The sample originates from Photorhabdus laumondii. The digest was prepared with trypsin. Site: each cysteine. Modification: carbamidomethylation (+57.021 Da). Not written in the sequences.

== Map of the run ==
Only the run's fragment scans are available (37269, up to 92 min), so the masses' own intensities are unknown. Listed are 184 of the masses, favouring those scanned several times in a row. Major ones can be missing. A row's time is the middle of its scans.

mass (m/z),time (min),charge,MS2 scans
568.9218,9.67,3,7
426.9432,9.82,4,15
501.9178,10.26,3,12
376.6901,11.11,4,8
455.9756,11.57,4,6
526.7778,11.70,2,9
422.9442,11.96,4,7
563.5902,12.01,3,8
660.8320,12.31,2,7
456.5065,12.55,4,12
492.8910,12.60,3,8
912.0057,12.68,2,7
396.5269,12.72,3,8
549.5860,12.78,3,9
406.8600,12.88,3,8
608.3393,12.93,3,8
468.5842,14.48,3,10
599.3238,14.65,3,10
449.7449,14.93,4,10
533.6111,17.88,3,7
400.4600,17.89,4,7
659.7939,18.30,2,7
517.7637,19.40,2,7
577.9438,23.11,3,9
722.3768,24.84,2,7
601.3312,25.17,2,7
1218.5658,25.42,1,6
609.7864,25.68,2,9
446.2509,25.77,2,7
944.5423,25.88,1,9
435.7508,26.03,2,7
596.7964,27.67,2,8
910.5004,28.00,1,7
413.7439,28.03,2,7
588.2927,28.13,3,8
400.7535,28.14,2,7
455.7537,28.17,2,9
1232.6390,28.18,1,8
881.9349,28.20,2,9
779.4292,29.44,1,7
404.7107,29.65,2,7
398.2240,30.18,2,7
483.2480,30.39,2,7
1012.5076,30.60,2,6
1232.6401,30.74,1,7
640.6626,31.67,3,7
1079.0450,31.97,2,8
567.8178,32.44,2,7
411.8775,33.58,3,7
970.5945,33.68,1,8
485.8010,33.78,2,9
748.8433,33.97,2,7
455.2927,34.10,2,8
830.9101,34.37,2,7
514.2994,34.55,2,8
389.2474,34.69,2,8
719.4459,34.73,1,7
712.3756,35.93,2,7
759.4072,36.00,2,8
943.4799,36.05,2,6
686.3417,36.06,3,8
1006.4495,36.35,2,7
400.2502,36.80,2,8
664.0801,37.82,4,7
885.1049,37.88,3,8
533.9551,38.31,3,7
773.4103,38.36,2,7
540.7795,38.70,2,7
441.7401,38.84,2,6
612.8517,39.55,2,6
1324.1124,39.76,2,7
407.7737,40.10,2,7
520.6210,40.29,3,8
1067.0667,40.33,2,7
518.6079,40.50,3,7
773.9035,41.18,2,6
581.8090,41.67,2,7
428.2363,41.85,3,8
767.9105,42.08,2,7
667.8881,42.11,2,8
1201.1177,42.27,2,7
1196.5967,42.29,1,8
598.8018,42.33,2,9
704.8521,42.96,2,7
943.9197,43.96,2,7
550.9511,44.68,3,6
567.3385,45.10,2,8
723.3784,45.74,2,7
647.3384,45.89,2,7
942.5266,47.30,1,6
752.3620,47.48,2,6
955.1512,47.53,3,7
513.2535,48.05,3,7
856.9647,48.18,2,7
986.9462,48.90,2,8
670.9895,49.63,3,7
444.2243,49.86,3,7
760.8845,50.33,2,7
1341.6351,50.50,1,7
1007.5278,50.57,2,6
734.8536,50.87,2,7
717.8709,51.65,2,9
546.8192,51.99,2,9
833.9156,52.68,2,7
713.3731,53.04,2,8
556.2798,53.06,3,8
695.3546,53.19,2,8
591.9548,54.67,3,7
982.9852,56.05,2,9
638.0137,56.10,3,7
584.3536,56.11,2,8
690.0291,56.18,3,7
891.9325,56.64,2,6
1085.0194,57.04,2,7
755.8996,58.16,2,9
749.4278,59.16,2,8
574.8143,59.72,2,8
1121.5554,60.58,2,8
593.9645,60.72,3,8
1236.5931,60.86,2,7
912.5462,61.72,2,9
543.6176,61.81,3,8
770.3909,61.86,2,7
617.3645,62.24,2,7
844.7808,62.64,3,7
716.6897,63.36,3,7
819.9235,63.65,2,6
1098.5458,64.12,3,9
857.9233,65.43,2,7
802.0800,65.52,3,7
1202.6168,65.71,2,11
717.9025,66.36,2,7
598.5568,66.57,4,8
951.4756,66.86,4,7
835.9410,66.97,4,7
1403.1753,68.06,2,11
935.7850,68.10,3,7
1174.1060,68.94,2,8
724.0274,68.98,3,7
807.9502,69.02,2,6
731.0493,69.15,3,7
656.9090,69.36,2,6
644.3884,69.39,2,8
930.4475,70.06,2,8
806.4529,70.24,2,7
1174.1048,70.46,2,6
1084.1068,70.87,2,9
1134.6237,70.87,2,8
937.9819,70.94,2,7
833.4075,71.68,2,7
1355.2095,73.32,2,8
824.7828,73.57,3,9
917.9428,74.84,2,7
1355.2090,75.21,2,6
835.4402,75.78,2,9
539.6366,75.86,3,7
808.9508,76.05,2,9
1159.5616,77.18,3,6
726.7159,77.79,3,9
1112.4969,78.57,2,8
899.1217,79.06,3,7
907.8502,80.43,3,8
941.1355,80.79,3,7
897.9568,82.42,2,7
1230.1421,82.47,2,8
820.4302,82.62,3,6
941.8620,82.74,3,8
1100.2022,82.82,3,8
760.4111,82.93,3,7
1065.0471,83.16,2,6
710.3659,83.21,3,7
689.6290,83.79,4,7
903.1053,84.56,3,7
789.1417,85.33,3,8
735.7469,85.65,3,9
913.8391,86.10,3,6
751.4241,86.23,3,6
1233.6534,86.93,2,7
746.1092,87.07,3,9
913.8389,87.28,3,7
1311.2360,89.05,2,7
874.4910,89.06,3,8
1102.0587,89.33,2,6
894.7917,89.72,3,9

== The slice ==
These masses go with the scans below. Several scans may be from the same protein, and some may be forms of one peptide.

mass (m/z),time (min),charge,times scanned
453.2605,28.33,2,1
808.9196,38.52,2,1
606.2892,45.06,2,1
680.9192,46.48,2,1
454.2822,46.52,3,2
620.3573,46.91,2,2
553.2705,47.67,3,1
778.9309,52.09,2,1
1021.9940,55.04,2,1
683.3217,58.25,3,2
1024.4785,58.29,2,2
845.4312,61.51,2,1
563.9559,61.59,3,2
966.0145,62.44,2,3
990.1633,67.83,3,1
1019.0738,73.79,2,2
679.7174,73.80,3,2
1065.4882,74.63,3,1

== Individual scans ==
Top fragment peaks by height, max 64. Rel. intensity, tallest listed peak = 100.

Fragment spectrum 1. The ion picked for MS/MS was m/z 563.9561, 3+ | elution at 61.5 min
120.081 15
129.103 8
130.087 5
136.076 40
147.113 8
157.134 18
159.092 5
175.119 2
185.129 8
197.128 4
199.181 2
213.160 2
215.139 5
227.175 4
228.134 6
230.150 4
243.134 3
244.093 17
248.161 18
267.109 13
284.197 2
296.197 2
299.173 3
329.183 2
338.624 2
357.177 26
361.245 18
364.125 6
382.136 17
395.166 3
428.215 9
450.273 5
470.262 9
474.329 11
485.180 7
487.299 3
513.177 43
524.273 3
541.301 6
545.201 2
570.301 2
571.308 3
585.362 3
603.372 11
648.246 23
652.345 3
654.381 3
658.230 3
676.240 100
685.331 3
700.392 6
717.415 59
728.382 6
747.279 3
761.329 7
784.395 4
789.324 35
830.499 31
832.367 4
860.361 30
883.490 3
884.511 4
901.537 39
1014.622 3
Fragment ions: {"y1": 147.113, "y2": 248.161, "y3": 361.245, "y4": 474.329, "y5": 603.372, "y6": 717.415, "y7": 830.499, "y8": 901.537, "y9": 1014.622, "b2": 267.109, "b3": 382.136, "b4": 513.177, "b5": 676.240, "b5^2": 338.624, "b6": 789.324, "b6^2": 395.166, "b7": 860.361, "y1-18": 129.103, "y1-17": 130.087, "y2-18": 230.150, "y5-18": 585.362, "y6-17": 700.392, "y8-17": 884.511, "b3-18": 364.125, "b5-18": 658.230, "a4": 485.180, "a5": 648.246, "a6": 761.329, "a7": 832.367, "internal IA-28": 157.134, "internal IA": 185.129, "internal LT-18": 197.128, "internal LL-28": 199.181, "internal LT": 215.139, "internal LL": 227.175, "internal IN": 228.134, "internal EL": 243.134, "internal NE": 244.093, "internal AIN": 299.173, "internal INE": 357.177, "internal AINE": 428.215, "internal INEL": 470.262, "immonium Y": 136.076}
Match: HEDMYIAINELLTK (confidence 99%)
Protein: Ribosome-associated translation inhibitor RaiA (raiA, A0A6L9JQZ1)

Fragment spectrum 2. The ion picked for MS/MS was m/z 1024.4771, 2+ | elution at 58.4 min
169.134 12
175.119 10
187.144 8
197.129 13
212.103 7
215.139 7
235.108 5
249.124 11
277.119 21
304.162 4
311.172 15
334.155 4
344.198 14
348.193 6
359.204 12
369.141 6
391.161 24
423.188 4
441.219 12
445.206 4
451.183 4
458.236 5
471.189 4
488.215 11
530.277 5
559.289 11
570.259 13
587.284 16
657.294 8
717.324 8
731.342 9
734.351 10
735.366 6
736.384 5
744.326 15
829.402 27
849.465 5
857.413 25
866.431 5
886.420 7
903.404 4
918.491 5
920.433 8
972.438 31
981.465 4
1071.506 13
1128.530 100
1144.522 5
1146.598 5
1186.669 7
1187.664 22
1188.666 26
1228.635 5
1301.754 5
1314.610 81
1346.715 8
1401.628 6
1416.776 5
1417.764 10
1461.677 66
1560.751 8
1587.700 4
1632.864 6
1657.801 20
Fragment ions: {"y1": 175.119, "y2": 304.162, "y3": 441.219, "y4": 570.259, "y5": 657.294, "y6": 744.326, "y7": 857.413, "y8": 972.438, "y9": 1071.506, "y10": 1128.530, "y11": 1314.610, "y12": 1461.677, "y12^2": 731.342, "y13": 1560.751, "y14": 1657.801, "y14^2": 829.402, "y15^2": 886.420, "b2": 277.119, "b3": 391.161, "b4": 488.215, "b5": 587.284, "b6": 734.351, "b7": 920.433, "b4-17": 471.189, "b6-17": 717.324, "b7-17": 903.404, "a2": 249.124, "a5": 559.289, "internal PV-28": 169.134, "internal PV": 197.129, "internal NP": 212.103, "internal NPV": 311.172, "internal FW": 334.155, "internal PVF": 344.198, "internal NPVF": 458.236, "internal PVFW": 530.277, "b6 M+1": 735.366}
Match: FENPVFWGVDLSSEHER (confidence 99%)
Protein: Asparagine--tRNA ligase (asnS, Q7N622)

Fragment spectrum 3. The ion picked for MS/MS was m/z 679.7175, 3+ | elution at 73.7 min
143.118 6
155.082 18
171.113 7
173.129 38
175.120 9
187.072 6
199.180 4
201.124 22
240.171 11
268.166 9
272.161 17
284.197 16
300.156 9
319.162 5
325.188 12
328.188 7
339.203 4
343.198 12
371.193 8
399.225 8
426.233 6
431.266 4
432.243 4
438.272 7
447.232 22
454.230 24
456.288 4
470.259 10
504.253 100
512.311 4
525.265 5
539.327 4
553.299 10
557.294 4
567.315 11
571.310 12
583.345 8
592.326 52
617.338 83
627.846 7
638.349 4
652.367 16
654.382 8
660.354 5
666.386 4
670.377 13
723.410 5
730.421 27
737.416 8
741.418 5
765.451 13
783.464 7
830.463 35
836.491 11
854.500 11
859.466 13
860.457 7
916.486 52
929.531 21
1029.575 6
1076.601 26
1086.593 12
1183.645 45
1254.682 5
Fragment ions: {"y1": 175.120, "y4": 447.232, "y5": 504.253, "y6": 617.338, "y7": 730.421, "y8": 859.466, "y9": 916.486, "y10": 1029.575, "y11": 1086.593, "y12": 1183.645, "y12^2": 592.326, "y13": 1254.682, "y13^2": 627.846, "b2": 201.124, "b3": 272.161, "b4": 343.198, "b6": 571.310, "b7": 670.377, "b8": 783.464, "b9": 854.500, "b4-18": 325.188, "b5-18": 438.272, "b6-18": 553.299, "b7-18": 652.367, "b8-18": 765.451, "b9-18": 836.491, "a2": 173.129, "internal PG": 155.082, "internal GE": 187.072, "internal PGI": 268.166, "internal ALD": 300.156, "internal LDV": 328.188, "internal LAPG": 339.203, "internal AALD": 371.193, "internal ALDV": 399.225, "internal PGIGE": 454.230, "internal PGIGEI": 567.315, "y8 M+1": 860.457}
Match: TVAALDVLAPGIGEIIGGSQR (confidence 99%)
Protein: Asparagine--tRNA ligase (asnS, Q7N622)
Likely also present: GLIFVGLDIIGDK [z=2] - b2 171.113, b3 284.197, y3 319.162, b4 431.266, y4 432.243, y6 660.354, y8 830.463, y9 929.531, y10 1076.601

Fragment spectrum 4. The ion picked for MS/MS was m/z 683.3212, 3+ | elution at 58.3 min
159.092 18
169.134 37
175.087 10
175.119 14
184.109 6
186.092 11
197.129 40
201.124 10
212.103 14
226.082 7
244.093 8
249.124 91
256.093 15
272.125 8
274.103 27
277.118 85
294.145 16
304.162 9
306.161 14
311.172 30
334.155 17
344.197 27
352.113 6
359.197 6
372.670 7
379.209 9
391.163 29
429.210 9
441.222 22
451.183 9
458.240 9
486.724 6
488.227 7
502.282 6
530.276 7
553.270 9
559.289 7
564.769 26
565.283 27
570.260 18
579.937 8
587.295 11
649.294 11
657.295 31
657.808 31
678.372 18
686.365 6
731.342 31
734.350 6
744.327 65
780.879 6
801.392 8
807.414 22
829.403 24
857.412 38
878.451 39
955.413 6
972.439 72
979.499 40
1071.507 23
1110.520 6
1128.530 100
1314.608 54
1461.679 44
The same neutral mass as scan 2, at another charge and at about the same time. Shared peaks include that scan's y7, y8, y9, y10, y11, y12, y12^2 and y14^2.
Fragment ions: {"y1": 175.119, "y2": 304.162, "y3": 441.222, "y4": 570.260, "y5": 657.295, "y6": 744.327, "y6^2": 372.670, "y7": 857.412, "y7^2": 429.210, "y8": 972.439, "y8^2": 486.724, "y9": 1071.507, "y10": 1128.530, "y10^2": 564.769, "y11": 1314.608, "y11^2": 657.808, "y12": 1461.679, "y12^2": 731.342, "y13^2": 780.879, "y14^2": 829.403, "y14^3": 553.270, "b2": 277.118, "b3": 391.163, "b6": 734.350, "y8-17": 955.413, "y10-18": 1110.520, "y11-17^2": 649.294, "a2": 249.124, "internal PV-28": 169.134, "internal NP-28": 184.109, "internal PV": 197.129, "internal LS": 201.124, "internal NP": 212.103, "internal EN-18": 226.082, "internal EN": 244.093, "internal GVD": 272.125, "internal FW-28": 306.161, "internal NPV": 311.172, "internal FW": 334.155, "internal PVF": 344.197, "internal NPVF": 458.240, "internal PVFW": 530.276, "internal PVFWG": 587.295, "internal PVFWGV": 686.365, "immonium W": 159.092}
Match: FENPVFWGVDLSSEHER (confidence 99%)
Protein: Asparagine--tRNA ligase (asnS, Q7N622)

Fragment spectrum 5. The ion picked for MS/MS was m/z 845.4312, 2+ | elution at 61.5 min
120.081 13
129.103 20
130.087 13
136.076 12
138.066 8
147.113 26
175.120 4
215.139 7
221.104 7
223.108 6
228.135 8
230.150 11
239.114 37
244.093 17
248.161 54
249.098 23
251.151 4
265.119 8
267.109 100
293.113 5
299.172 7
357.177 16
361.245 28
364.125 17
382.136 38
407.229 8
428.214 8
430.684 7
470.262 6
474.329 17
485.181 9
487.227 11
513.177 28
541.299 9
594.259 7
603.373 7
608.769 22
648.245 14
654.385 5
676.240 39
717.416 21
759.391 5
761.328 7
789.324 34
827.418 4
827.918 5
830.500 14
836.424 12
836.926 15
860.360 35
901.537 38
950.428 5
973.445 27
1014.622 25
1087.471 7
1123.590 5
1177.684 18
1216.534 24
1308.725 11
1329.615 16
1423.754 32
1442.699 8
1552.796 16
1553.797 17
The same neutral mass as scan 1, in a different charge state and at about the same time. The peaks in common include that scan's y2, y3, y4, y5, y6, y7, y8 and y9.
Fragment ions: {"y1": 147.113, "y2": 248.161, "y3": 361.245, "y4": 474.329, "y5": 603.373, "y6": 717.416, "y7": 830.500, "y8": 901.537, "y9": 1014.622, "y10": 1177.684, "y11": 1308.725, "y12": 1423.754, "y13": 1552.796, "b2": 267.109, "b3": 382.136, "b4": 513.177, "b5": 676.240, "b6": 789.324, "b7": 860.360, "b7^2": 430.684, "b8": 973.445, "b8^2": 487.227, "b10": 1216.534, "b10^2": 608.769, "b11": 1329.615, "b12": 1442.699, "y1-18": 129.103, "y1-17": 130.087, "y2-18": 230.150, "b2-18": 249.098, "b3-18": 364.125, "a2": 239.114, "a4": 485.181, "a5": 648.245, "a6": 761.328, "p-18^2": 836.424, "internal LT": 215.139, "internal IN": 228.135, "internal NE": 244.093, "internal AIN": 299.172, "internal INE": 357.177, "internal AINE": 428.214, "internal INEL": 470.262, "immonium Y": 136.076, "p-18^2 M+1": 836.926, "y13 M+1": 1553.797}
Match: HEDMYIAINELLTK (confidence 99%)
Protein: Ribosome-associated translation inhibitor RaiA (raiA, A0A6L9JQZ1)

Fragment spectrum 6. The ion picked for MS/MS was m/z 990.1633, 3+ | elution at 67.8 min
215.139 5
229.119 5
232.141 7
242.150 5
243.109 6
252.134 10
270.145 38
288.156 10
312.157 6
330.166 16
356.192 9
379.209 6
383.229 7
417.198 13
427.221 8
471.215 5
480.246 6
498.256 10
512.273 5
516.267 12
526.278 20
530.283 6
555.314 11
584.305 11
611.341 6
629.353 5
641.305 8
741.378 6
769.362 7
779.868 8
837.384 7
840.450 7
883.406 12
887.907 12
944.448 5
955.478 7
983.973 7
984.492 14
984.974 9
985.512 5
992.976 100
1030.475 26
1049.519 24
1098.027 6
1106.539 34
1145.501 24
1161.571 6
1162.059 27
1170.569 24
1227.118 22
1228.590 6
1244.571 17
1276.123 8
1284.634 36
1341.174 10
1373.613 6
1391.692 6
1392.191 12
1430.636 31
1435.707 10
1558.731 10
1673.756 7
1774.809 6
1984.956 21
Fragment ions: {"y2": 232.141, "y3": 379.209, "y4": 526.278, "y5": 641.305, "y6": 769.362, "y7": 883.406, "y8": 1030.475, "y9": 1145.501, "y10": 1244.571, "y11": 1373.613, "y12": 1430.636, "y13": 1558.731, "y13^2": 779.868, "y14": 1673.756, "y14^2": 837.384, "y15": 1774.809, "y15^2": 887.907, "y16^2": 944.448, "y17": 1984.956, "y17^2": 992.976, "y18^2": 1049.519, "y19^2": 1106.539, "y20^2": 1170.569, "y21^2": 1227.118, "y22^2": 1284.634, "y23^2": 1341.174, "y24^2": 1391.692, "b3": 288.156, "b5": 516.267, "b6": 629.353, "y17-18^2": 983.973, "y19-17^2": 1098.027, "y20-18^2": 1161.571, "y20-17^2": 1162.059, "b3-18": 270.145, "b4-18": 383.229, "b5-18": 498.256, "b6-18": 611.341, "p-17^3": 984.492, "internal TL": 215.139, "internal LD": 229.119, "internal LQ": 242.150, "internal QN": 243.109, "internal TLD-18": 312.157, "internal TLD": 330.166, "internal LQN": 356.192, "internal STLD": 417.198, "internal PLTD": 427.221, "internal DLQN": 471.215, "internal PLTDK": 555.314, "y24^2 M+1": 1392.191}
Match: VSTLDLQNLPLTDKGEVDFNQDFFGR (confidence 99%)
Protein: Asparagine--tRNA ligase (asnS, Q7N622)

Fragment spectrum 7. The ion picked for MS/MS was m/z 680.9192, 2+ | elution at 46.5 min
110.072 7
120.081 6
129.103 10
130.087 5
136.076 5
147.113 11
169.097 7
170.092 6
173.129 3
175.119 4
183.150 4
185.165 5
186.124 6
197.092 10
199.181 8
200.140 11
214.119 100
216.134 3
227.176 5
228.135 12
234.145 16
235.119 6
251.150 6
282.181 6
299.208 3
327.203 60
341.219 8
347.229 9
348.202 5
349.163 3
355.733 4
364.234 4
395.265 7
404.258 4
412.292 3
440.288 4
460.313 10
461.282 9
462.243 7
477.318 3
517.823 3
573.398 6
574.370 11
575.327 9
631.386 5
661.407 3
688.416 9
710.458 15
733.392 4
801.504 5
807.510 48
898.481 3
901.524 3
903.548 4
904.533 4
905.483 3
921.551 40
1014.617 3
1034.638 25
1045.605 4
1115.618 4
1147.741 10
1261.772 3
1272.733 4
Fragment ions: {"y1": 147.113, "y2": 234.145, "y3": 347.229, "y4": 460.313, "y5": 573.398, "y6": 710.458, "y6^2": 355.733, "y7": 807.510, "y7^2": 404.258, "y8": 921.551, "y8^2": 461.282, "y9": 1034.638, "y9^2": 517.823, "y10^2": 574.370, "y11": 1261.772, "y11^2": 631.386, "b2": 214.119, "b3": 327.203, "b4": 440.288, "b8": 901.524, "b9": 1014.617, "y1-18": 129.103, "y1-17": 130.087, "y2-18": 216.134, "y8-18": 903.548, "y8-17": 904.533, "b2-17": 197.092, "a2": 186.124, "a3": 299.208, "a4": 412.292, "internal LI-28": 199.181, "internal NL-28": 200.140, "internal LI": 227.176, "internal NL": 228.135, "internal PH": 235.119, "internal HI": 251.150, "internal NLI": 341.219, "internal PHI": 348.202, "internal NPH": 349.163, "internal HII": 364.234, "internal INPH": 462.243, "internal HIIL": 477.318, "internal PHIILS": 661.407, "immonium H": 110.072}
Match: VNLINPHIILSK (confidence 99%)
Protein: Ribosome-associated translation inhibitor RaiA (raiA, A0A6L9JQZ1)

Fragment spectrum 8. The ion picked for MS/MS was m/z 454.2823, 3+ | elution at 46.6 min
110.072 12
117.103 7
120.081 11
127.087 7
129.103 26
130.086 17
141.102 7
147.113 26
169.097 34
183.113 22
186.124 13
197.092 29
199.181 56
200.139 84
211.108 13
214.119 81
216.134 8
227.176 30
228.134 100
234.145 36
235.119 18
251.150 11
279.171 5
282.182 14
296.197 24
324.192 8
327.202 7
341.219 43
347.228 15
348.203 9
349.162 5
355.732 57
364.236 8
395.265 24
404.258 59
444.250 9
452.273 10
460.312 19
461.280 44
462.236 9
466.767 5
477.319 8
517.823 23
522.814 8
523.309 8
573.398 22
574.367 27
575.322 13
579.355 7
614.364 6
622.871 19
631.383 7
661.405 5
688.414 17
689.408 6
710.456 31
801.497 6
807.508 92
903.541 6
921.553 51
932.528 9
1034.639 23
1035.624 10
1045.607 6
Same neutral mass as scan 7, at another charge and at about the same time. The peaks in common include scan 7's y7, y7^2, y8, y8^2, y9, y9^2, y10^2 and y11^2.
Fragment ions: {"y1": 147.113, "y2": 234.145, "y3": 347.228, "y4": 460.312, "y5": 573.398, "y6": 710.456, "y6^2": 355.732, "y7": 807.508, "y7^2": 404.258, "y8": 921.553, "y8^2": 461.280, "y9": 1034.639, "y9^2": 517.823, "y10^2": 574.367, "y11^2": 631.383, "b2": 214.119, "b3": 327.202, "y1-18": 129.103, "y1-17": 130.086, "y2-18": 216.134, "y8-18": 903.541, "y8-18^2": 452.273, "y11-17^2": 622.871, "b2-17": 197.092, "a2": 186.124, "internal LI-28": 199.181, "internal NL-28": 200.139, "internal LI": 227.176, "internal NL": 228.134, "internal PH": 235.119, "internal HI": 251.150, "internal NLI": 341.219, "internal PHI": 348.203, "internal NPH": 349.162, "internal HII": 364.236, "internal HIIL": 477.319, "internal PHIILS": 661.405, "immonium H": 110.072}
Match: VNLINPHIILSK (confidence 99%)
Protein: Ribosome-associated translation inhibitor RaiA (raiA, A0A6L9JQZ1)

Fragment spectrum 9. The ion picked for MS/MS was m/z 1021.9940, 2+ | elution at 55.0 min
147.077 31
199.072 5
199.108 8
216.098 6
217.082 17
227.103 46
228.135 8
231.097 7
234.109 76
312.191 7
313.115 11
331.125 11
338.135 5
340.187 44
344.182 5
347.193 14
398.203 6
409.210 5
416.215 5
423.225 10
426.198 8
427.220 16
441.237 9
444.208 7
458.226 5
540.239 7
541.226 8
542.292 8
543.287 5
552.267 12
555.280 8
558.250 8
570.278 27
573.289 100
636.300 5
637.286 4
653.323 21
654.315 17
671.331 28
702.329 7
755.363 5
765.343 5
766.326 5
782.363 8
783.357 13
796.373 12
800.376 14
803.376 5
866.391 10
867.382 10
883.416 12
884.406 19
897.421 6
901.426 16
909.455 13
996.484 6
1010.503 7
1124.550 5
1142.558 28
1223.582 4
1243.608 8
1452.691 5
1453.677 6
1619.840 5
Fragment ions: {"y1": 147.077, "y2": 234.109, "y3": 347.193, "y5": 573.289, "y6": 702.329, "y7": 803.376, "y10": 1142.558, "y11": 1243.608, "b2": 217.082, "b3": 331.125, "b4": 444.208, "b5": 558.250, "b6": 671.331, "b7": 800.376, "b8": 901.426, "y2-18": 216.098, "y4-18": 458.226, "y5-18": 555.280, "y10-18": 1124.550, "b2-18": 199.072, "b3-18": 313.115, "b4-18": 426.198, "b5-18": 540.239, "b5-17": 541.226, "b6-18": 653.323, "b6-17": 654.315, "b7-18": 782.363, "b7-17": 783.357, "b8-18": 883.416, "b8-17": 884.406, "b11-17": 1223.582, "b13-18": 1452.691, "b13-17": 1453.677, "a4": 416.215, "internal TP": 199.108, "internal EP": 227.103, "internal NL": 228.135, "internal ET": 231.097, "internal TPL": 312.191, "internal PLE": 340.187, "internal LET": 344.182, "internal PEIS": 427.220, "internal LETP": 441.237, "internal PLETE": 570.278}
Match: ESNLNLETPLETEPEISQ (confidence 99%)
Protein: Ribosome-associated translation inhibitor RaiA (raiA, A0A6L9JQZ1)

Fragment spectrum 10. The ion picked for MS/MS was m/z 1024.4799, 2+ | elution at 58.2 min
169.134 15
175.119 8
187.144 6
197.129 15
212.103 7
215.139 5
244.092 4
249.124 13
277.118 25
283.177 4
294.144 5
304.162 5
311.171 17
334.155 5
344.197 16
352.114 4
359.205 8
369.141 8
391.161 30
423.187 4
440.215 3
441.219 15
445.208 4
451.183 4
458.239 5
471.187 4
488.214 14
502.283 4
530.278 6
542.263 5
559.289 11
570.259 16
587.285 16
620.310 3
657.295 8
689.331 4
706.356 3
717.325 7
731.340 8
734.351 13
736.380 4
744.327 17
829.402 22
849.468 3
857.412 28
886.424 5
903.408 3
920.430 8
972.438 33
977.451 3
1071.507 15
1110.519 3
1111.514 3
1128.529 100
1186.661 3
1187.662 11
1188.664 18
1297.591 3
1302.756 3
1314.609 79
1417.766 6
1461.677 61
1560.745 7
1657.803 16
Same neutral mass as scan 4, in a different charge state and at about the same time. Recurring here: scan 4's y7, y8, y9, y10, y11, y12, y12^2 and y14^2.
Fragment ions: {"y1": 175.119, "y2": 304.162, "y3": 441.219, "y4": 570.259, "y5": 657.295, "y6": 744.327, "y7": 857.412, "y8": 972.438, "y9": 1071.507, "y10": 1128.529, "y11": 1314.609, "y12": 1461.677, "y12^2": 731.340, "y13": 1560.745, "y14": 1657.803, "y14^2": 829.402, "y15^2": 886.424, "b2": 277.118, "b3": 391.161, "b4": 488.214, "b5": 587.285, "b6": 734.351, "b7": 920.430, "b8": 977.451, "y10-18": 1110.519, "y11-17": 1297.591, "b4-17": 471.187, "b6-17": 717.325, "b7-17": 903.408, "a2": 249.124, "a5": 559.289, "a6": 706.356, "internal PV-28": 169.134, "internal PV": 197.129, "internal NP": 212.103, "internal EN": 244.092, "internal NPV": 311.171, "internal FW": 334.155, "internal PVF": 344.197, "internal ENPV": 440.215, "internal NPVF": 458.239, "internal PVFW": 530.278, "y10-18 M+1": 1111.514}
Match: FENPVFWGVDLSSEHER (confidence 99%)
Protein: Asparagine--tRNA ligase (asnS, Q7N622)

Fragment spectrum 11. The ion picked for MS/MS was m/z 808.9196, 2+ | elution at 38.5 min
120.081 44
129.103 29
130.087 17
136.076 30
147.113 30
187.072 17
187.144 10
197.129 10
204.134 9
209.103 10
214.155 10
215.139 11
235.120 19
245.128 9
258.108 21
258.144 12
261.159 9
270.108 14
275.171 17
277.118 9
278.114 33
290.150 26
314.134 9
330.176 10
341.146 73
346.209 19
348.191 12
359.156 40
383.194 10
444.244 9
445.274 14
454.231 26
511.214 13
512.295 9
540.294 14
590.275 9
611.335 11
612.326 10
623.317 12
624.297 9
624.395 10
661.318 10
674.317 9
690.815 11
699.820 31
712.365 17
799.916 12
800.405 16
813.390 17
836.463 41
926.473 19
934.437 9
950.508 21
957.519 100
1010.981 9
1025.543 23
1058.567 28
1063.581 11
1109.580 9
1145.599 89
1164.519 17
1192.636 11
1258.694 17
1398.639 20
Fragment ions: {"y1": 147.113, "y3": 275.171, "y4": 346.209, "y5": 445.274, "y10": 957.519, "y11": 1058.567, "y12": 1145.599, "y13": 1258.694, "b2": 187.072, "b3": 258.108, "b4": 359.156, "y1-18": 129.103, "y1-17": 130.087, "y3-17": 258.144, "b4-18": 341.146, "b5-18": 454.231, "p-18^2": 799.916, "p-17^2": 800.405, "internal TI-28": 187.144, "internal TI-18": 197.129, "internal TI": 215.139, "internal ML": 245.128, "internal PNGMLV": 612.326}
Match: ADATISTPNGMLVAGAK (confidence 99%)
Protein: Ribosome-associated translation inhibitor RaiA (raiA, A0A6L9JQZ1)
Likely also present: YNFELNPDHQLVK [z=2] - b2 278.114, y7 836.463, y8 950.508, y9 1063.581, y10 1192.636

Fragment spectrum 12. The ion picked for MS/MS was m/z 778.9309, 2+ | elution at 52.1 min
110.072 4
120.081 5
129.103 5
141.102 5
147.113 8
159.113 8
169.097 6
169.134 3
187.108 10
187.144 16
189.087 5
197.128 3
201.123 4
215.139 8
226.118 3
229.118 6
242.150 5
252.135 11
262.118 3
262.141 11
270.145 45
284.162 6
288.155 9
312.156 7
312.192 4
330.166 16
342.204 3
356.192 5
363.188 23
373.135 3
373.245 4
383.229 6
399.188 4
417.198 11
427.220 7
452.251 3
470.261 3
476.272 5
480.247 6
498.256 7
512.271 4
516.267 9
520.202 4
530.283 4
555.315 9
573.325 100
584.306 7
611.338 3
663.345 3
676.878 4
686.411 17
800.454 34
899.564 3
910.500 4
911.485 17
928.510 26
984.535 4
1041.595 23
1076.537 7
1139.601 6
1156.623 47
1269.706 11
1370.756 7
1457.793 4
Against scan 6, the neutral mass is about 1411.62 Da lighter. The peaks in common include that scan's b3 and b5. Shifted by that mass: scan 6's y13 to 147.113 (y1 here), y14 to 262.141 (y2 here), y15 to 363.188 (y3 here), y17 to 573.325 (y5 here).
Fragment ions: {"y1": 147.113, "y2": 262.141, "y3": 363.188, "y4": 476.272, "y5": 573.325, "y6": 686.411, "y7": 800.454, "y8": 928.510, "y9": 1041.595, "y10": 1156.623, "y11": 1269.706, "y12": 1370.756, "y13": 1457.793, "b2": 187.108, "b3": 288.155, "b5": 516.267, "b9": 984.535, "y1-18": 129.103, "y5-18": 555.315, "y8-18": 910.500, "y8-17": 911.485, "y10-17": 1139.601, "y12-18^2": 676.878, "b2-18": 169.097, "b3-18": 270.145, "b4-18": 383.229, "b5-18": 498.256, "b6-18": 611.338, "a2": 159.113, "internal TL-28": 187.144, "internal ST": 189.087, "internal TL-18": 197.128, "internal LD-28": 201.123, "internal TL": 215.139, "internal LD": 229.118, "internal LQ": 242.150, "internal TLD-18": 312.156, "internal PLT": 312.192, "internal TLD": 330.166, "internal LDL": 342.204, "internal LQN": 356.192, "internal STLD": 417.198, "internal PLTD": 427.220, "internal LDLQ": 470.261}
Match: VSTLDLQNLPLTDK (confidence 99%)
Protein: Asparagine--tRNA ligase (asnS, Q7N622)

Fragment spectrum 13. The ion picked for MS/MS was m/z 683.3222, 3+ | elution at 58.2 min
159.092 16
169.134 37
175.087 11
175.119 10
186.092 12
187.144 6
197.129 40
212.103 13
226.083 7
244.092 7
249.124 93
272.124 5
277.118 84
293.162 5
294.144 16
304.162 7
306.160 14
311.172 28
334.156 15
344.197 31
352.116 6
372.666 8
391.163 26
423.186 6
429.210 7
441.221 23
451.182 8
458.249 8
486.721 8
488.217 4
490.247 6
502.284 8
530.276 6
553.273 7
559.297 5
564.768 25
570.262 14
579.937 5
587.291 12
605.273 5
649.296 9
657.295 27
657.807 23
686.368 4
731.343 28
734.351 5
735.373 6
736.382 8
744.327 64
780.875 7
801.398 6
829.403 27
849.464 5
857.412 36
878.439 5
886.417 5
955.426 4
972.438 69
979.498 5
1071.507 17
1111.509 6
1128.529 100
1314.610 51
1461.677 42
The same neutral mass as scan 10, at another charge and at about the same time. Shared peaks include scan 10's y8, y9, y10, y11, y12, y12^2, y14^2 and y15^2.
Fragment ions: {"y1": 175.119, "y2": 304.162, "y3": 441.221, "y4": 570.262, "y5": 657.295, "y6": 744.327, "y6^2": 372.666, "y7": 857.412, "y7^2": 429.210, "y8": 972.438, "y8^2": 486.721, "y9": 1071.507, "y10": 1128.529, "y10^2": 564.768, "y11": 1314.610, "y11^2": 657.807, "y12": 1461.677, "y12^2": 731.343, "y13^2": 780.875, "y14^2": 829.403, "y14^3": 553.273, "y15^2": 886.417, "b2": 277.118, "b3": 391.163, "b4": 488.217, "b6": 734.351, "y10-17": 1111.509, "y11-17^2": 649.296, "a2": 249.124, "internal PV-28": 169.134, "internal PV": 197.129, "internal NP": 212.103, "internal EN-18": 226.083, "internal EN": 244.092, "internal GVD": 272.124, "internal FW-28": 306.160, "internal NPV": 311.172, "internal FW": 334.156, "internal PVF": 344.197, "internal VFWG": 490.247, "internal PVFW": 530.276, "internal PVFWG": 587.291, "internal PVFWGV": 686.368, "immonium W": 159.092}
Match: FENPVFWGVDLSSEHER (confidence 99%)
Protein: Asparagine--tRNA ligase (asnS, Q7N622)

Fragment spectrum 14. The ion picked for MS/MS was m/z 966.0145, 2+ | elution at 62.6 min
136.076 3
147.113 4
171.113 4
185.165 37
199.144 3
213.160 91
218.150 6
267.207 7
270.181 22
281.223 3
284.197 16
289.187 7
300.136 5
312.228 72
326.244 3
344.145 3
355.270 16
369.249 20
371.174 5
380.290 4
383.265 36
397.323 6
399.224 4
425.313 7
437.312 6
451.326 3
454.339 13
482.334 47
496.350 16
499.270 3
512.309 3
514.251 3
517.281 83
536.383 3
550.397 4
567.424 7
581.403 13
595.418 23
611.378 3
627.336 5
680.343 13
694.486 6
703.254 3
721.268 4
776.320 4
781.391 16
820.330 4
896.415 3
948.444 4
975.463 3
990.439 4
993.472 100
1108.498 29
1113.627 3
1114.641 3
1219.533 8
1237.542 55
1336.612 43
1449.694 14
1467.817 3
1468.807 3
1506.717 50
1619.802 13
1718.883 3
Fragment ions: {"y1": 147.113, "y2": 218.150, "y3": 289.187, "y5": 517.281, "y6": 680.343, "y7": 781.391, "y8": 896.415, "y9": 993.472, "y10": 1108.498, "y11": 1237.542, "y12": 1336.612, "y13": 1449.694, "y14": 1506.717, "y15": 1619.802, "y16": 1718.883, "b2": 213.160, "b3": 312.228, "b4": 425.313, "b5": 482.334, "b6": 595.418, "b7": 694.486, "y9-18": 975.463, "y11-18": 1219.533, "a2": 185.165, "a4": 397.323, "a5": 454.339, "a6": 567.424, "internal IG": 171.113, "internal VV": 199.144, "internal VIG": 270.181, "internal IGL": 284.197, "internal PMA": 300.136, "internal VED": 344.145, "internal VVIG": 369.249, "internal PMAA": 371.174, "internal VIGL": 383.265, "internal GLVE": 399.224, "immonium Y": 136.076}
Match: IVVIGLVEDPDTYPMAAK (confidence 99%)
Protein: Asparagine--tRNA ligase (asnS, Q7N622)

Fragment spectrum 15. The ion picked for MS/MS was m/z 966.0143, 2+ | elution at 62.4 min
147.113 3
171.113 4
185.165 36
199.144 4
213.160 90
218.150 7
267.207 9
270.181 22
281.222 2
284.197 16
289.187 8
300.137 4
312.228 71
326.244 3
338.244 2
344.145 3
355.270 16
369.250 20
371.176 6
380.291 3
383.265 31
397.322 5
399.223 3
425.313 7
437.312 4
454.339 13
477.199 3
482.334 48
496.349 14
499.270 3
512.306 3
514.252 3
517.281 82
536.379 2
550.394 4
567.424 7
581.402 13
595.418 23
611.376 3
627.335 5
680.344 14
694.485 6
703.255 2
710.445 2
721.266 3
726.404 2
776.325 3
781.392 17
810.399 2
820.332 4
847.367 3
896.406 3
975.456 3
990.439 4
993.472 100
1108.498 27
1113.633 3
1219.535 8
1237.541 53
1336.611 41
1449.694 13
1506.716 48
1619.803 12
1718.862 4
Same precursor as scan 14 and at about the same time. The peaks in common include that scan's y9, y10, y11, y12, y13, y14, y15 and y16.
Fragment ions: {"y1": 147.113, "y2": 218.150, "y3": 289.187, "y5": 517.281, "y6": 680.344, "y7": 781.392, "y9": 993.472, "y10": 1108.498, "y11": 1237.541, "y12": 1336.611, "y13": 1449.694, "y14": 1506.716, "y15": 1619.803, "y15^2": 810.399, "y16": 1718.862, "b2": 213.160, "b3": 312.228, "b4": 425.313, "b5": 482.334, "b6": 595.418, "b7": 694.485, "y9-18": 975.456, "y11-18": 1219.535, "a2": 185.165, "a4": 397.322, "a5": 454.339, "a6": 567.424, "internal IG": 171.113, "internal VV": 199.144, "internal VIG": 270.181, "internal IGL": 284.197, "internal PMA": 300.137, "internal VED": 344.145, "internal VVIG": 369.250, "internal PMAA": 371.176, "internal VIGL": 383.265, "internal GLVE": 399.223, "internal PDTY": 477.199}
Match: IVVIGLVEDPDTYPMAAK (confidence 99%)
Protein: Asparagine--tRNA ligase (asnS, Q7N622)

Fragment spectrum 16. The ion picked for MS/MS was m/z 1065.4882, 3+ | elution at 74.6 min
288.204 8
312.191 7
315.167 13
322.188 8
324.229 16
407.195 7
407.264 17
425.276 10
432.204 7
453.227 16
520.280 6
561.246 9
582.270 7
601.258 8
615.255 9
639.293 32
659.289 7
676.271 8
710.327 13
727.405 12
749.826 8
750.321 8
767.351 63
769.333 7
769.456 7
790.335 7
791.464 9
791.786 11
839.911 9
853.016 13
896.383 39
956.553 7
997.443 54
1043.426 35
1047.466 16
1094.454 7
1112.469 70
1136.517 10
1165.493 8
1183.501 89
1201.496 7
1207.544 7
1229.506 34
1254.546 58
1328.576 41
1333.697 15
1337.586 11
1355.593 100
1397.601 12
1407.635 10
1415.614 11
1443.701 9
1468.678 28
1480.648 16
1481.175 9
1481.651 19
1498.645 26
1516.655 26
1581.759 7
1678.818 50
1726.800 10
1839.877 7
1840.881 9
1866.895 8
Fragment ions: {"y2": 322.188, "y3": 453.227, "y4": 582.270, "y5": 639.293, "y6": 710.327, "y7": 767.351, "y9": 997.443, "y10": 1112.469, "y11": 1183.501, "y12": 1254.546, "y13": 1355.593, "y14": 1468.678, "y15": 1581.759, "y16": 1678.818, "y16^2": 839.911, "y18": 1866.895, "b3": 432.204, "b4": 561.246, "b5": 676.271, "b8": 1043.426, "b9": 1229.506, "b9^2": 615.255, "b10": 1328.576, "b11": 1415.614, "b12": 1516.655, "b14": 1726.800, "b15": 1839.877, "y7-17": 750.321, "y10-18": 1094.454, "y11-18": 1165.493, "y13-18": 1337.586, "b11-18": 1397.601, "b12-18": 1498.645, "b12-18^2": 749.826, "a9": 1201.496, "internal TPL": 312.191, "internal PLI": 324.229, "internal TPLI": 425.276, "b15 M+1": 1840.881}
Match: FFHEN[Deamidated]GYFWVSTPLITAADTEGAGEMFR (confidence 98%)
Protein: Asparagine--tRNA ligase (asnS, Q7N622)

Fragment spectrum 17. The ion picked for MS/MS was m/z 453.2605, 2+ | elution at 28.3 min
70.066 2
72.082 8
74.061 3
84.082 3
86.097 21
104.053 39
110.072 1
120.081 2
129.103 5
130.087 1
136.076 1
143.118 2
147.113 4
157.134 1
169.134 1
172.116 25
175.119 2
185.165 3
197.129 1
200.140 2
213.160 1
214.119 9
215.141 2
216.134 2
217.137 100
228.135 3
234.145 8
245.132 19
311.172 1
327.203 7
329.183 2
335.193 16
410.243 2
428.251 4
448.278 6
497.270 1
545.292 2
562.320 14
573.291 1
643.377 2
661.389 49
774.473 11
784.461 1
Fragment ions: {"y1": 147.113, "y2": 234.145, "y3": 335.193, "y4": 448.278, "y5": 562.320, "y6": 661.389, "y7": 774.473, "b2": 245.132, "y1-18": 129.103, "y1-17": 130.087, "y2-18": 216.134, "y5-17": 545.292, "y6-18": 643.377, "a2": 217.137, "internal IV-28": 185.165, "internal IT-18": 197.129, "internal NI-28": 200.140, "internal IV": 213.160, "internal VN": 214.119, "internal IT": 215.141, "internal NI": 228.135, "internal NIT-18": 311.172, "internal IVN": 327.203, "internal NIT": 329.183, "internal VNIT": 428.251, "immonium V": 72.082, "immonium T": 74.061, "immonium K-17": 84.082, "immonium L/I": 86.097, "immonium M": 104.053}
Match: MIVNITSK (confidence 99%)
Protein: Ribosome-associated translation inhibitor RaiA (raiA, A0A6L9JQZ1)

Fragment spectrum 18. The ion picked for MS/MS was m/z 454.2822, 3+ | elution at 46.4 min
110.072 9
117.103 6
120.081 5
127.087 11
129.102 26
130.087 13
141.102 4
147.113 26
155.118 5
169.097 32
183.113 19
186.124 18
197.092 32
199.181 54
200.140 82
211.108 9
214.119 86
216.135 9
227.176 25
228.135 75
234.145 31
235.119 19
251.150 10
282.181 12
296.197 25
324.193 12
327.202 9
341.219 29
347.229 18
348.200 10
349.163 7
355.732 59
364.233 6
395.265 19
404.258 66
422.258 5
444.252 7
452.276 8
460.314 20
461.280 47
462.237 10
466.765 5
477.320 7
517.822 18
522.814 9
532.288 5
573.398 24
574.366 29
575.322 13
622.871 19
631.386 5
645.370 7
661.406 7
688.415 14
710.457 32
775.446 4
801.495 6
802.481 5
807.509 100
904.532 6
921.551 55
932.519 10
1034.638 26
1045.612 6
Same precursor as scan 8 and at about the same time. The peaks in common include that scan's y7, y7^2, y8, y8^2, y9, y9^2, y10^2 and y11^2.
Fragment ions: {"y1": 147.113, "y2": 234.145, "y3": 347.229, "y4": 460.314, "y5": 573.398, "y6": 710.457, "y6^2": 355.732, "y7": 807.509, "y7^2": 404.258, "y8": 921.551, "y8^2": 461.280, "y9": 1034.638, "y9^2": 517.822, "y10^2": 574.366, "y11^2": 631.386, "b2": 214.119, "b3": 327.202, "y1-18": 129.102, "y1-17": 130.087, "y2-18": 216.135, "y8-17": 904.532, "y8-18^2": 452.276, "y11-17^2": 622.871, "b2-17": 197.092, "a2": 186.124, "internal LI-28": 199.181, "internal NL-28": 200.140, "internal LI": 227.176, "internal NL": 228.135, "internal PH": 235.119, "internal HI": 251.150, "internal NLI": 341.219, "internal PHI": 348.200, "internal NPH": 349.163, "internal HII": 364.233, "internal HIIL": 477.320, "internal PHIILS": 661.406, "immonium H": 110.072}
Match: VNLINPHIILSK (confidence 99%)
Protein: Ribosome-associated translation inhibitor RaiA (raiA, A0A6L9JQZ1)

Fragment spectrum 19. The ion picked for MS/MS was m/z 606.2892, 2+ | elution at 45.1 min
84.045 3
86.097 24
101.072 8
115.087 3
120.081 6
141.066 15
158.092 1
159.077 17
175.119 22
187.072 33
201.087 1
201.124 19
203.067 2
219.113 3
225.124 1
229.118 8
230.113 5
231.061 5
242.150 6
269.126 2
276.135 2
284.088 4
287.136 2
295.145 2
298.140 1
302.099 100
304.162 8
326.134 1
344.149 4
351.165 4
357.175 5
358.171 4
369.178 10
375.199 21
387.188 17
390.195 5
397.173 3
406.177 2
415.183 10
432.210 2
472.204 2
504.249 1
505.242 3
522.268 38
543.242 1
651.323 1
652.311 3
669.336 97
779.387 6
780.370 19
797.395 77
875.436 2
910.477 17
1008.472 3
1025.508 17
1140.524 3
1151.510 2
Fragment ions: {"y1": 175.119, "y2": 304.162, "y3": 375.199, "y4": 522.268, "y5": 669.336, "y6": 797.395, "y7": 910.477, "y8": 1025.508, "y9": 1140.524, "b2": 187.072, "b3": 302.099, "b4": 415.183, "b5": 543.242, "y1-17": 158.092, "y2-17": 287.136, "y3-17": 358.171, "y4-18": 504.249, "y4-17": 505.242, "y5-18": 651.323, "y5-17": 652.311, "y6-18": 779.387, "y6-17": 780.370, "y6-18^2": 390.195, "y8-17": 1008.472, "b3-18": 284.088, "b4-18": 397.173, "a2": 159.077, "a4": 387.188, "internal AE": 201.087, "internal DL-28": 201.124, "internal DD-28": 203.067, "internal FA": 219.113, "internal DL": 229.118, "internal DD": 231.061, "internal LQ": 242.150, "internal QF": 276.135, "internal FF": 295.145, "internal DDL": 344.149, "internal DLQ": 357.175, "internal DDLQ": 472.204, "immonium E-18": 84.045, "immonium L/I": 86.097, "immonium Q": 101.072, "immonium F": 120.081}
Match: ADDLQFFAER (confidence 99%)
Protein: Asparagine--tRNA ligase (asnS, Q7N622)

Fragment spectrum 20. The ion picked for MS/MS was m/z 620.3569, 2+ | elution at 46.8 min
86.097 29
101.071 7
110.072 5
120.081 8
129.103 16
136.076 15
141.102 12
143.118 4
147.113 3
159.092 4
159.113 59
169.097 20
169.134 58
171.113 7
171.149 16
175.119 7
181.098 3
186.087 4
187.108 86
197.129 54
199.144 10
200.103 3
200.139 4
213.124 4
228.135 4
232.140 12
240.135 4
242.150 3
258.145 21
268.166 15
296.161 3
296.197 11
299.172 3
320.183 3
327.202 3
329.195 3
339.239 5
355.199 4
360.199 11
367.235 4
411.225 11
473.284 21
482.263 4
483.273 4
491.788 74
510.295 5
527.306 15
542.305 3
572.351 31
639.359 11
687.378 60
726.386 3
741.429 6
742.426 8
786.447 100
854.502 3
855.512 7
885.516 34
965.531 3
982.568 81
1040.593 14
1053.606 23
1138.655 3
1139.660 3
Fragment ions: {"y1": 175.119, "y2": 232.140, "y3": 360.199, "y4": 473.284, "y5": 572.351, "y6": 687.378, "y7": 786.447, "y8": 885.516, "y9": 982.568, "y9^2": 491.788, "y10": 1053.606, "y10^2": 527.306, "b2": 187.108, "b3": 258.145, "b4": 355.199, "y9-17^2": 483.273, "b2-18": 169.097, "b3-18": 240.135, "a2": 159.113, "a4": 327.202, "internal VA-28": 143.118, "internal PV-28": 169.134, "internal VA": 171.113, "internal VV-28": 171.149, "internal QG": 186.087, "internal PV": 197.129, "internal VV": 199.144, "internal LQ": 242.150, "internal VAP": 268.166, "internal PVV": 296.197, "internal LQG": 299.172, "internal VAPV": 367.235, "internal PVVD": 411.225, "internal PVVDV": 510.295, "immonium L/I": 86.097, "immonium Q": 101.071}
Match: SVAPVVDVLQGR (confidence 99%)
Protein: Asparagine--tRNA ligase (asnS, Q7N622)

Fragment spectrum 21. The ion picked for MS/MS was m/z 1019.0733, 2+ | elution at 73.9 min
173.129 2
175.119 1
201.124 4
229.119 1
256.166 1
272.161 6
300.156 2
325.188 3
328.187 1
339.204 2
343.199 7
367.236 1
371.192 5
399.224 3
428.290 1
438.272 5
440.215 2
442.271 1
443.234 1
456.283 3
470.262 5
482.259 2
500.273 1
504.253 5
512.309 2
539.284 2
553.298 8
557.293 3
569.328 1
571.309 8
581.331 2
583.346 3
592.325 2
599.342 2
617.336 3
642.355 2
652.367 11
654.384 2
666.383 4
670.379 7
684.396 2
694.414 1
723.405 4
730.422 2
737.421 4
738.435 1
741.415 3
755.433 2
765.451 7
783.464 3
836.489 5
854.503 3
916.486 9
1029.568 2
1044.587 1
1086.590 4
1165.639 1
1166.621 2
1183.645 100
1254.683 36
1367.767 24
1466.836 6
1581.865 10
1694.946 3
The same neutral mass as scan 3, in a different charge state and at about the same time. Shared peaks include scan 3's y6, y7, y9, y10, y11, y12, y12^2 and y13.
Fragment ions: {"y1": 175.119, "y5": 504.253, "y6": 617.336, "y7": 730.422, "y9": 916.486, "y10": 1029.568, "y11": 1086.590, "y12": 1183.645, "y12^2": 592.325, "y13": 1254.683, "y14": 1367.767, "y15": 1466.836, "y16": 1581.865, "y17": 1694.946, "b2": 201.124, "b3": 272.161, "b4": 343.199, "b5": 456.283, "b6": 571.309, "b7": 670.379, "b8": 783.464, "b9": 854.503, "y12-18": 1165.639, "y12-17": 1166.621, "b4-18": 325.188, "b5-18": 438.272, "b6-18": 553.298, "b7-18": 652.367, "b8-18": 765.451, "b9-18": 836.489, "a2": 173.129, "a5": 428.290, "internal LD": 229.119, "internal AAL": 256.166, "internal ALD": 300.156, "internal LDV": 328.187, "internal LAPG": 339.204, "internal AALD": 371.192, "internal ALDV": 399.224}
Match: TVAALDVLAPGIGEIIGGSQR (confidence 99%)
Protein: Asparagine--tRNA ligase (asnS, Q7N622)

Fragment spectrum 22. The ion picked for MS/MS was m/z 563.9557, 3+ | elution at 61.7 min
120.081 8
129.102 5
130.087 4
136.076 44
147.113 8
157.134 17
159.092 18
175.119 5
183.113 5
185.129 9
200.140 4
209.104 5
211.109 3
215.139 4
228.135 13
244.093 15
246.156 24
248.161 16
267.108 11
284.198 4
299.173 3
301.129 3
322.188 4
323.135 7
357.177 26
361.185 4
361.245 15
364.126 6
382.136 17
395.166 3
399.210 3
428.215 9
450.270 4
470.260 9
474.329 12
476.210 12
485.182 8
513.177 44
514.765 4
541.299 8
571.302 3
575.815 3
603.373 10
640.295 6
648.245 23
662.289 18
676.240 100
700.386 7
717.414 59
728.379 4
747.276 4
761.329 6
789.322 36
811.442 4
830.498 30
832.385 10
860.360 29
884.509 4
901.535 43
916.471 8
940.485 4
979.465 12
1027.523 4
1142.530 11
Same precursor as scan 1 and at about the same time. Shared peaks include that scan's y1, y2, y3, y4, y5, y6, y7 and y8.
Fragment ions: {"y1": 147.113, "y2": 248.161, "y3": 361.245, "y4": 474.329, "y5": 603.373, "y6": 717.414, "y7": 830.498, "y8": 901.535, "b2": 267.108, "b3": 382.136, "b4": 513.177, "b5": 676.240, "b6": 789.322, "b6^2": 395.166, "b7": 860.360, "y1-18": 129.102, "y1-17": 130.087, "y6-17": 700.386, "y8-17": 884.509, "b3-18": 364.126, "a4": 485.182, "a5": 648.245, "a6": 761.329, "internal IA-28": 157.134, "internal IA": 185.129, "internal IN-28": 200.140, "internal LT": 215.139, "internal IN": 228.135, "internal NE": 244.093, "internal AIN": 299.173, "internal INE": 357.177, "internal AINE": 428.215, "internal INEL": 470.260, "immonium Y": 136.076}
Match: HEDMYIAINELLTK (confidence 99%)
Protein: Ribosome-associated translation inhibitor RaiA (raiA, A0A6L9JQZ1)

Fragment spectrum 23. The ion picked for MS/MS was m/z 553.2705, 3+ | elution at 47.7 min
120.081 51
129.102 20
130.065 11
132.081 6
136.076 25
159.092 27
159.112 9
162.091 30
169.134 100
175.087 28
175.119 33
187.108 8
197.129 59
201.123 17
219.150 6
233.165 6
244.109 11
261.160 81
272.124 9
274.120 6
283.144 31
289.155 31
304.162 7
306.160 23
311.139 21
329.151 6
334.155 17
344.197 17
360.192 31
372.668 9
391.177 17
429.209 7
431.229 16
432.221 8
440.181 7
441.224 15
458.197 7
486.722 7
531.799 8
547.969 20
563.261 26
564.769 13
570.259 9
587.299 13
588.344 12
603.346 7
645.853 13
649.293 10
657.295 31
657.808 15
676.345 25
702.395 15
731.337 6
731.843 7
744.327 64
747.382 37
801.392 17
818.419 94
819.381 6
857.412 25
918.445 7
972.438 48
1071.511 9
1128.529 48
Against scan 2, this peptide measures about 390.15 Da lighter. Shared peaks include scan 2's y4, y5, y6, y7, y8, y9, y10 and y12^2. Moved by the same mass: that scan's b5 to 197.129 (b2 here), b6 to 344.197 (b3 here).
Fragment ions: {"y1": 175.119, "y2": 304.162, "y3": 441.224, "y4": 570.259, "y5": 657.295, "y5^2": 329.151, "y6": 744.327, "y6^2": 372.668, "y7": 857.412, "y7^2": 429.209, "y8": 972.438, "y8^2": 486.722, "y9": 1071.511, "y10": 1128.529, "y10^2": 564.769, "y11^2": 657.808, "y12^2": 731.337, "b2": 197.129, "b3": 344.197, "b5": 587.299, "b7": 801.392, "y11-17^2": 649.293, "a2": 169.134, "internal LS": 201.123, "internal WG": 244.109, "internal GVD": 272.124, "internal FW-28": 306.160, "internal FW": 334.155, "internal FWG": 391.177, "internal WGVD": 458.197, "immonium F": 120.081, "immonium W": 159.092, "y12^2 M+1": 731.843}
Match: PVFWGVDLSSEHER (confidence 99%)
Protein: Asparagine--tRNA ligase (asnS, Q7N622)

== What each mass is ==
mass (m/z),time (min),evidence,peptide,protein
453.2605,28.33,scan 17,MIVNITSK,raiA
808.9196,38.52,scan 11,ADATISTPNGMLVAGAK,raiA
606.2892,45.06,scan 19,ADDLQFFAER,asnS
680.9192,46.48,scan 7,VNLINPHIILSK,raiA
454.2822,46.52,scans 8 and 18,VNLINPHIILSK,raiA
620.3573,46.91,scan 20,SVAPVVDVLQGR,asnS
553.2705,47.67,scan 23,PVFWGVDLSSEHER,asnS
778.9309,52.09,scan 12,VSTLDLQNLPLTDK,asnS
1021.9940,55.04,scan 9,ESNLNLETPLETEPEISQ,raiA
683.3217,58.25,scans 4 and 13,FENPVFWGVDLSSEHER,asnS
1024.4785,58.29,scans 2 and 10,FENPVFWGVDLSSEHER,asnS
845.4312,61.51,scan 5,HEDMYIAINELLTK,raiA
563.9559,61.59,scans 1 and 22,HEDMYIAINELLTK,raiA
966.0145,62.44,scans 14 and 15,IVVIGLVEDPDTYPMAAK,asnS
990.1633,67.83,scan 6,VSTLDLQNLPLTDKGEVDFNQDFFGR,asnS
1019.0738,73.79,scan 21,TVAALDVLAPGIGEIIGGSQR,asnS
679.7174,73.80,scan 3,TVAALDVLAPGIGEIIGGSQR,asnS
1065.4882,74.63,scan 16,FFHEN[Deamidated]GYFWVSTPLITAADTEGAGEMFR,asnS

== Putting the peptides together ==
- Scans 1, 5, 7, 8, 9, 11, 17, 18 and 22: 5 peptides of Ribosome-associated translation inhibitor RaiA (raiA, A0A6L9JQZ1). These scans cover residues 1-8, 32-43, 50-80 and 103-120 of its 120 residues.
- Scans 2, 3, 4, 6, 10, 12, 13, 14, 15, 16, 19, 20, 21 and 23: 9 peptides of Asparagine--tRNA ligase (asnS, Q7N622). These scans cover residues 2-13, 97-114, 151-204, 282-291, 327-343 and 376-396 of its 466 residues.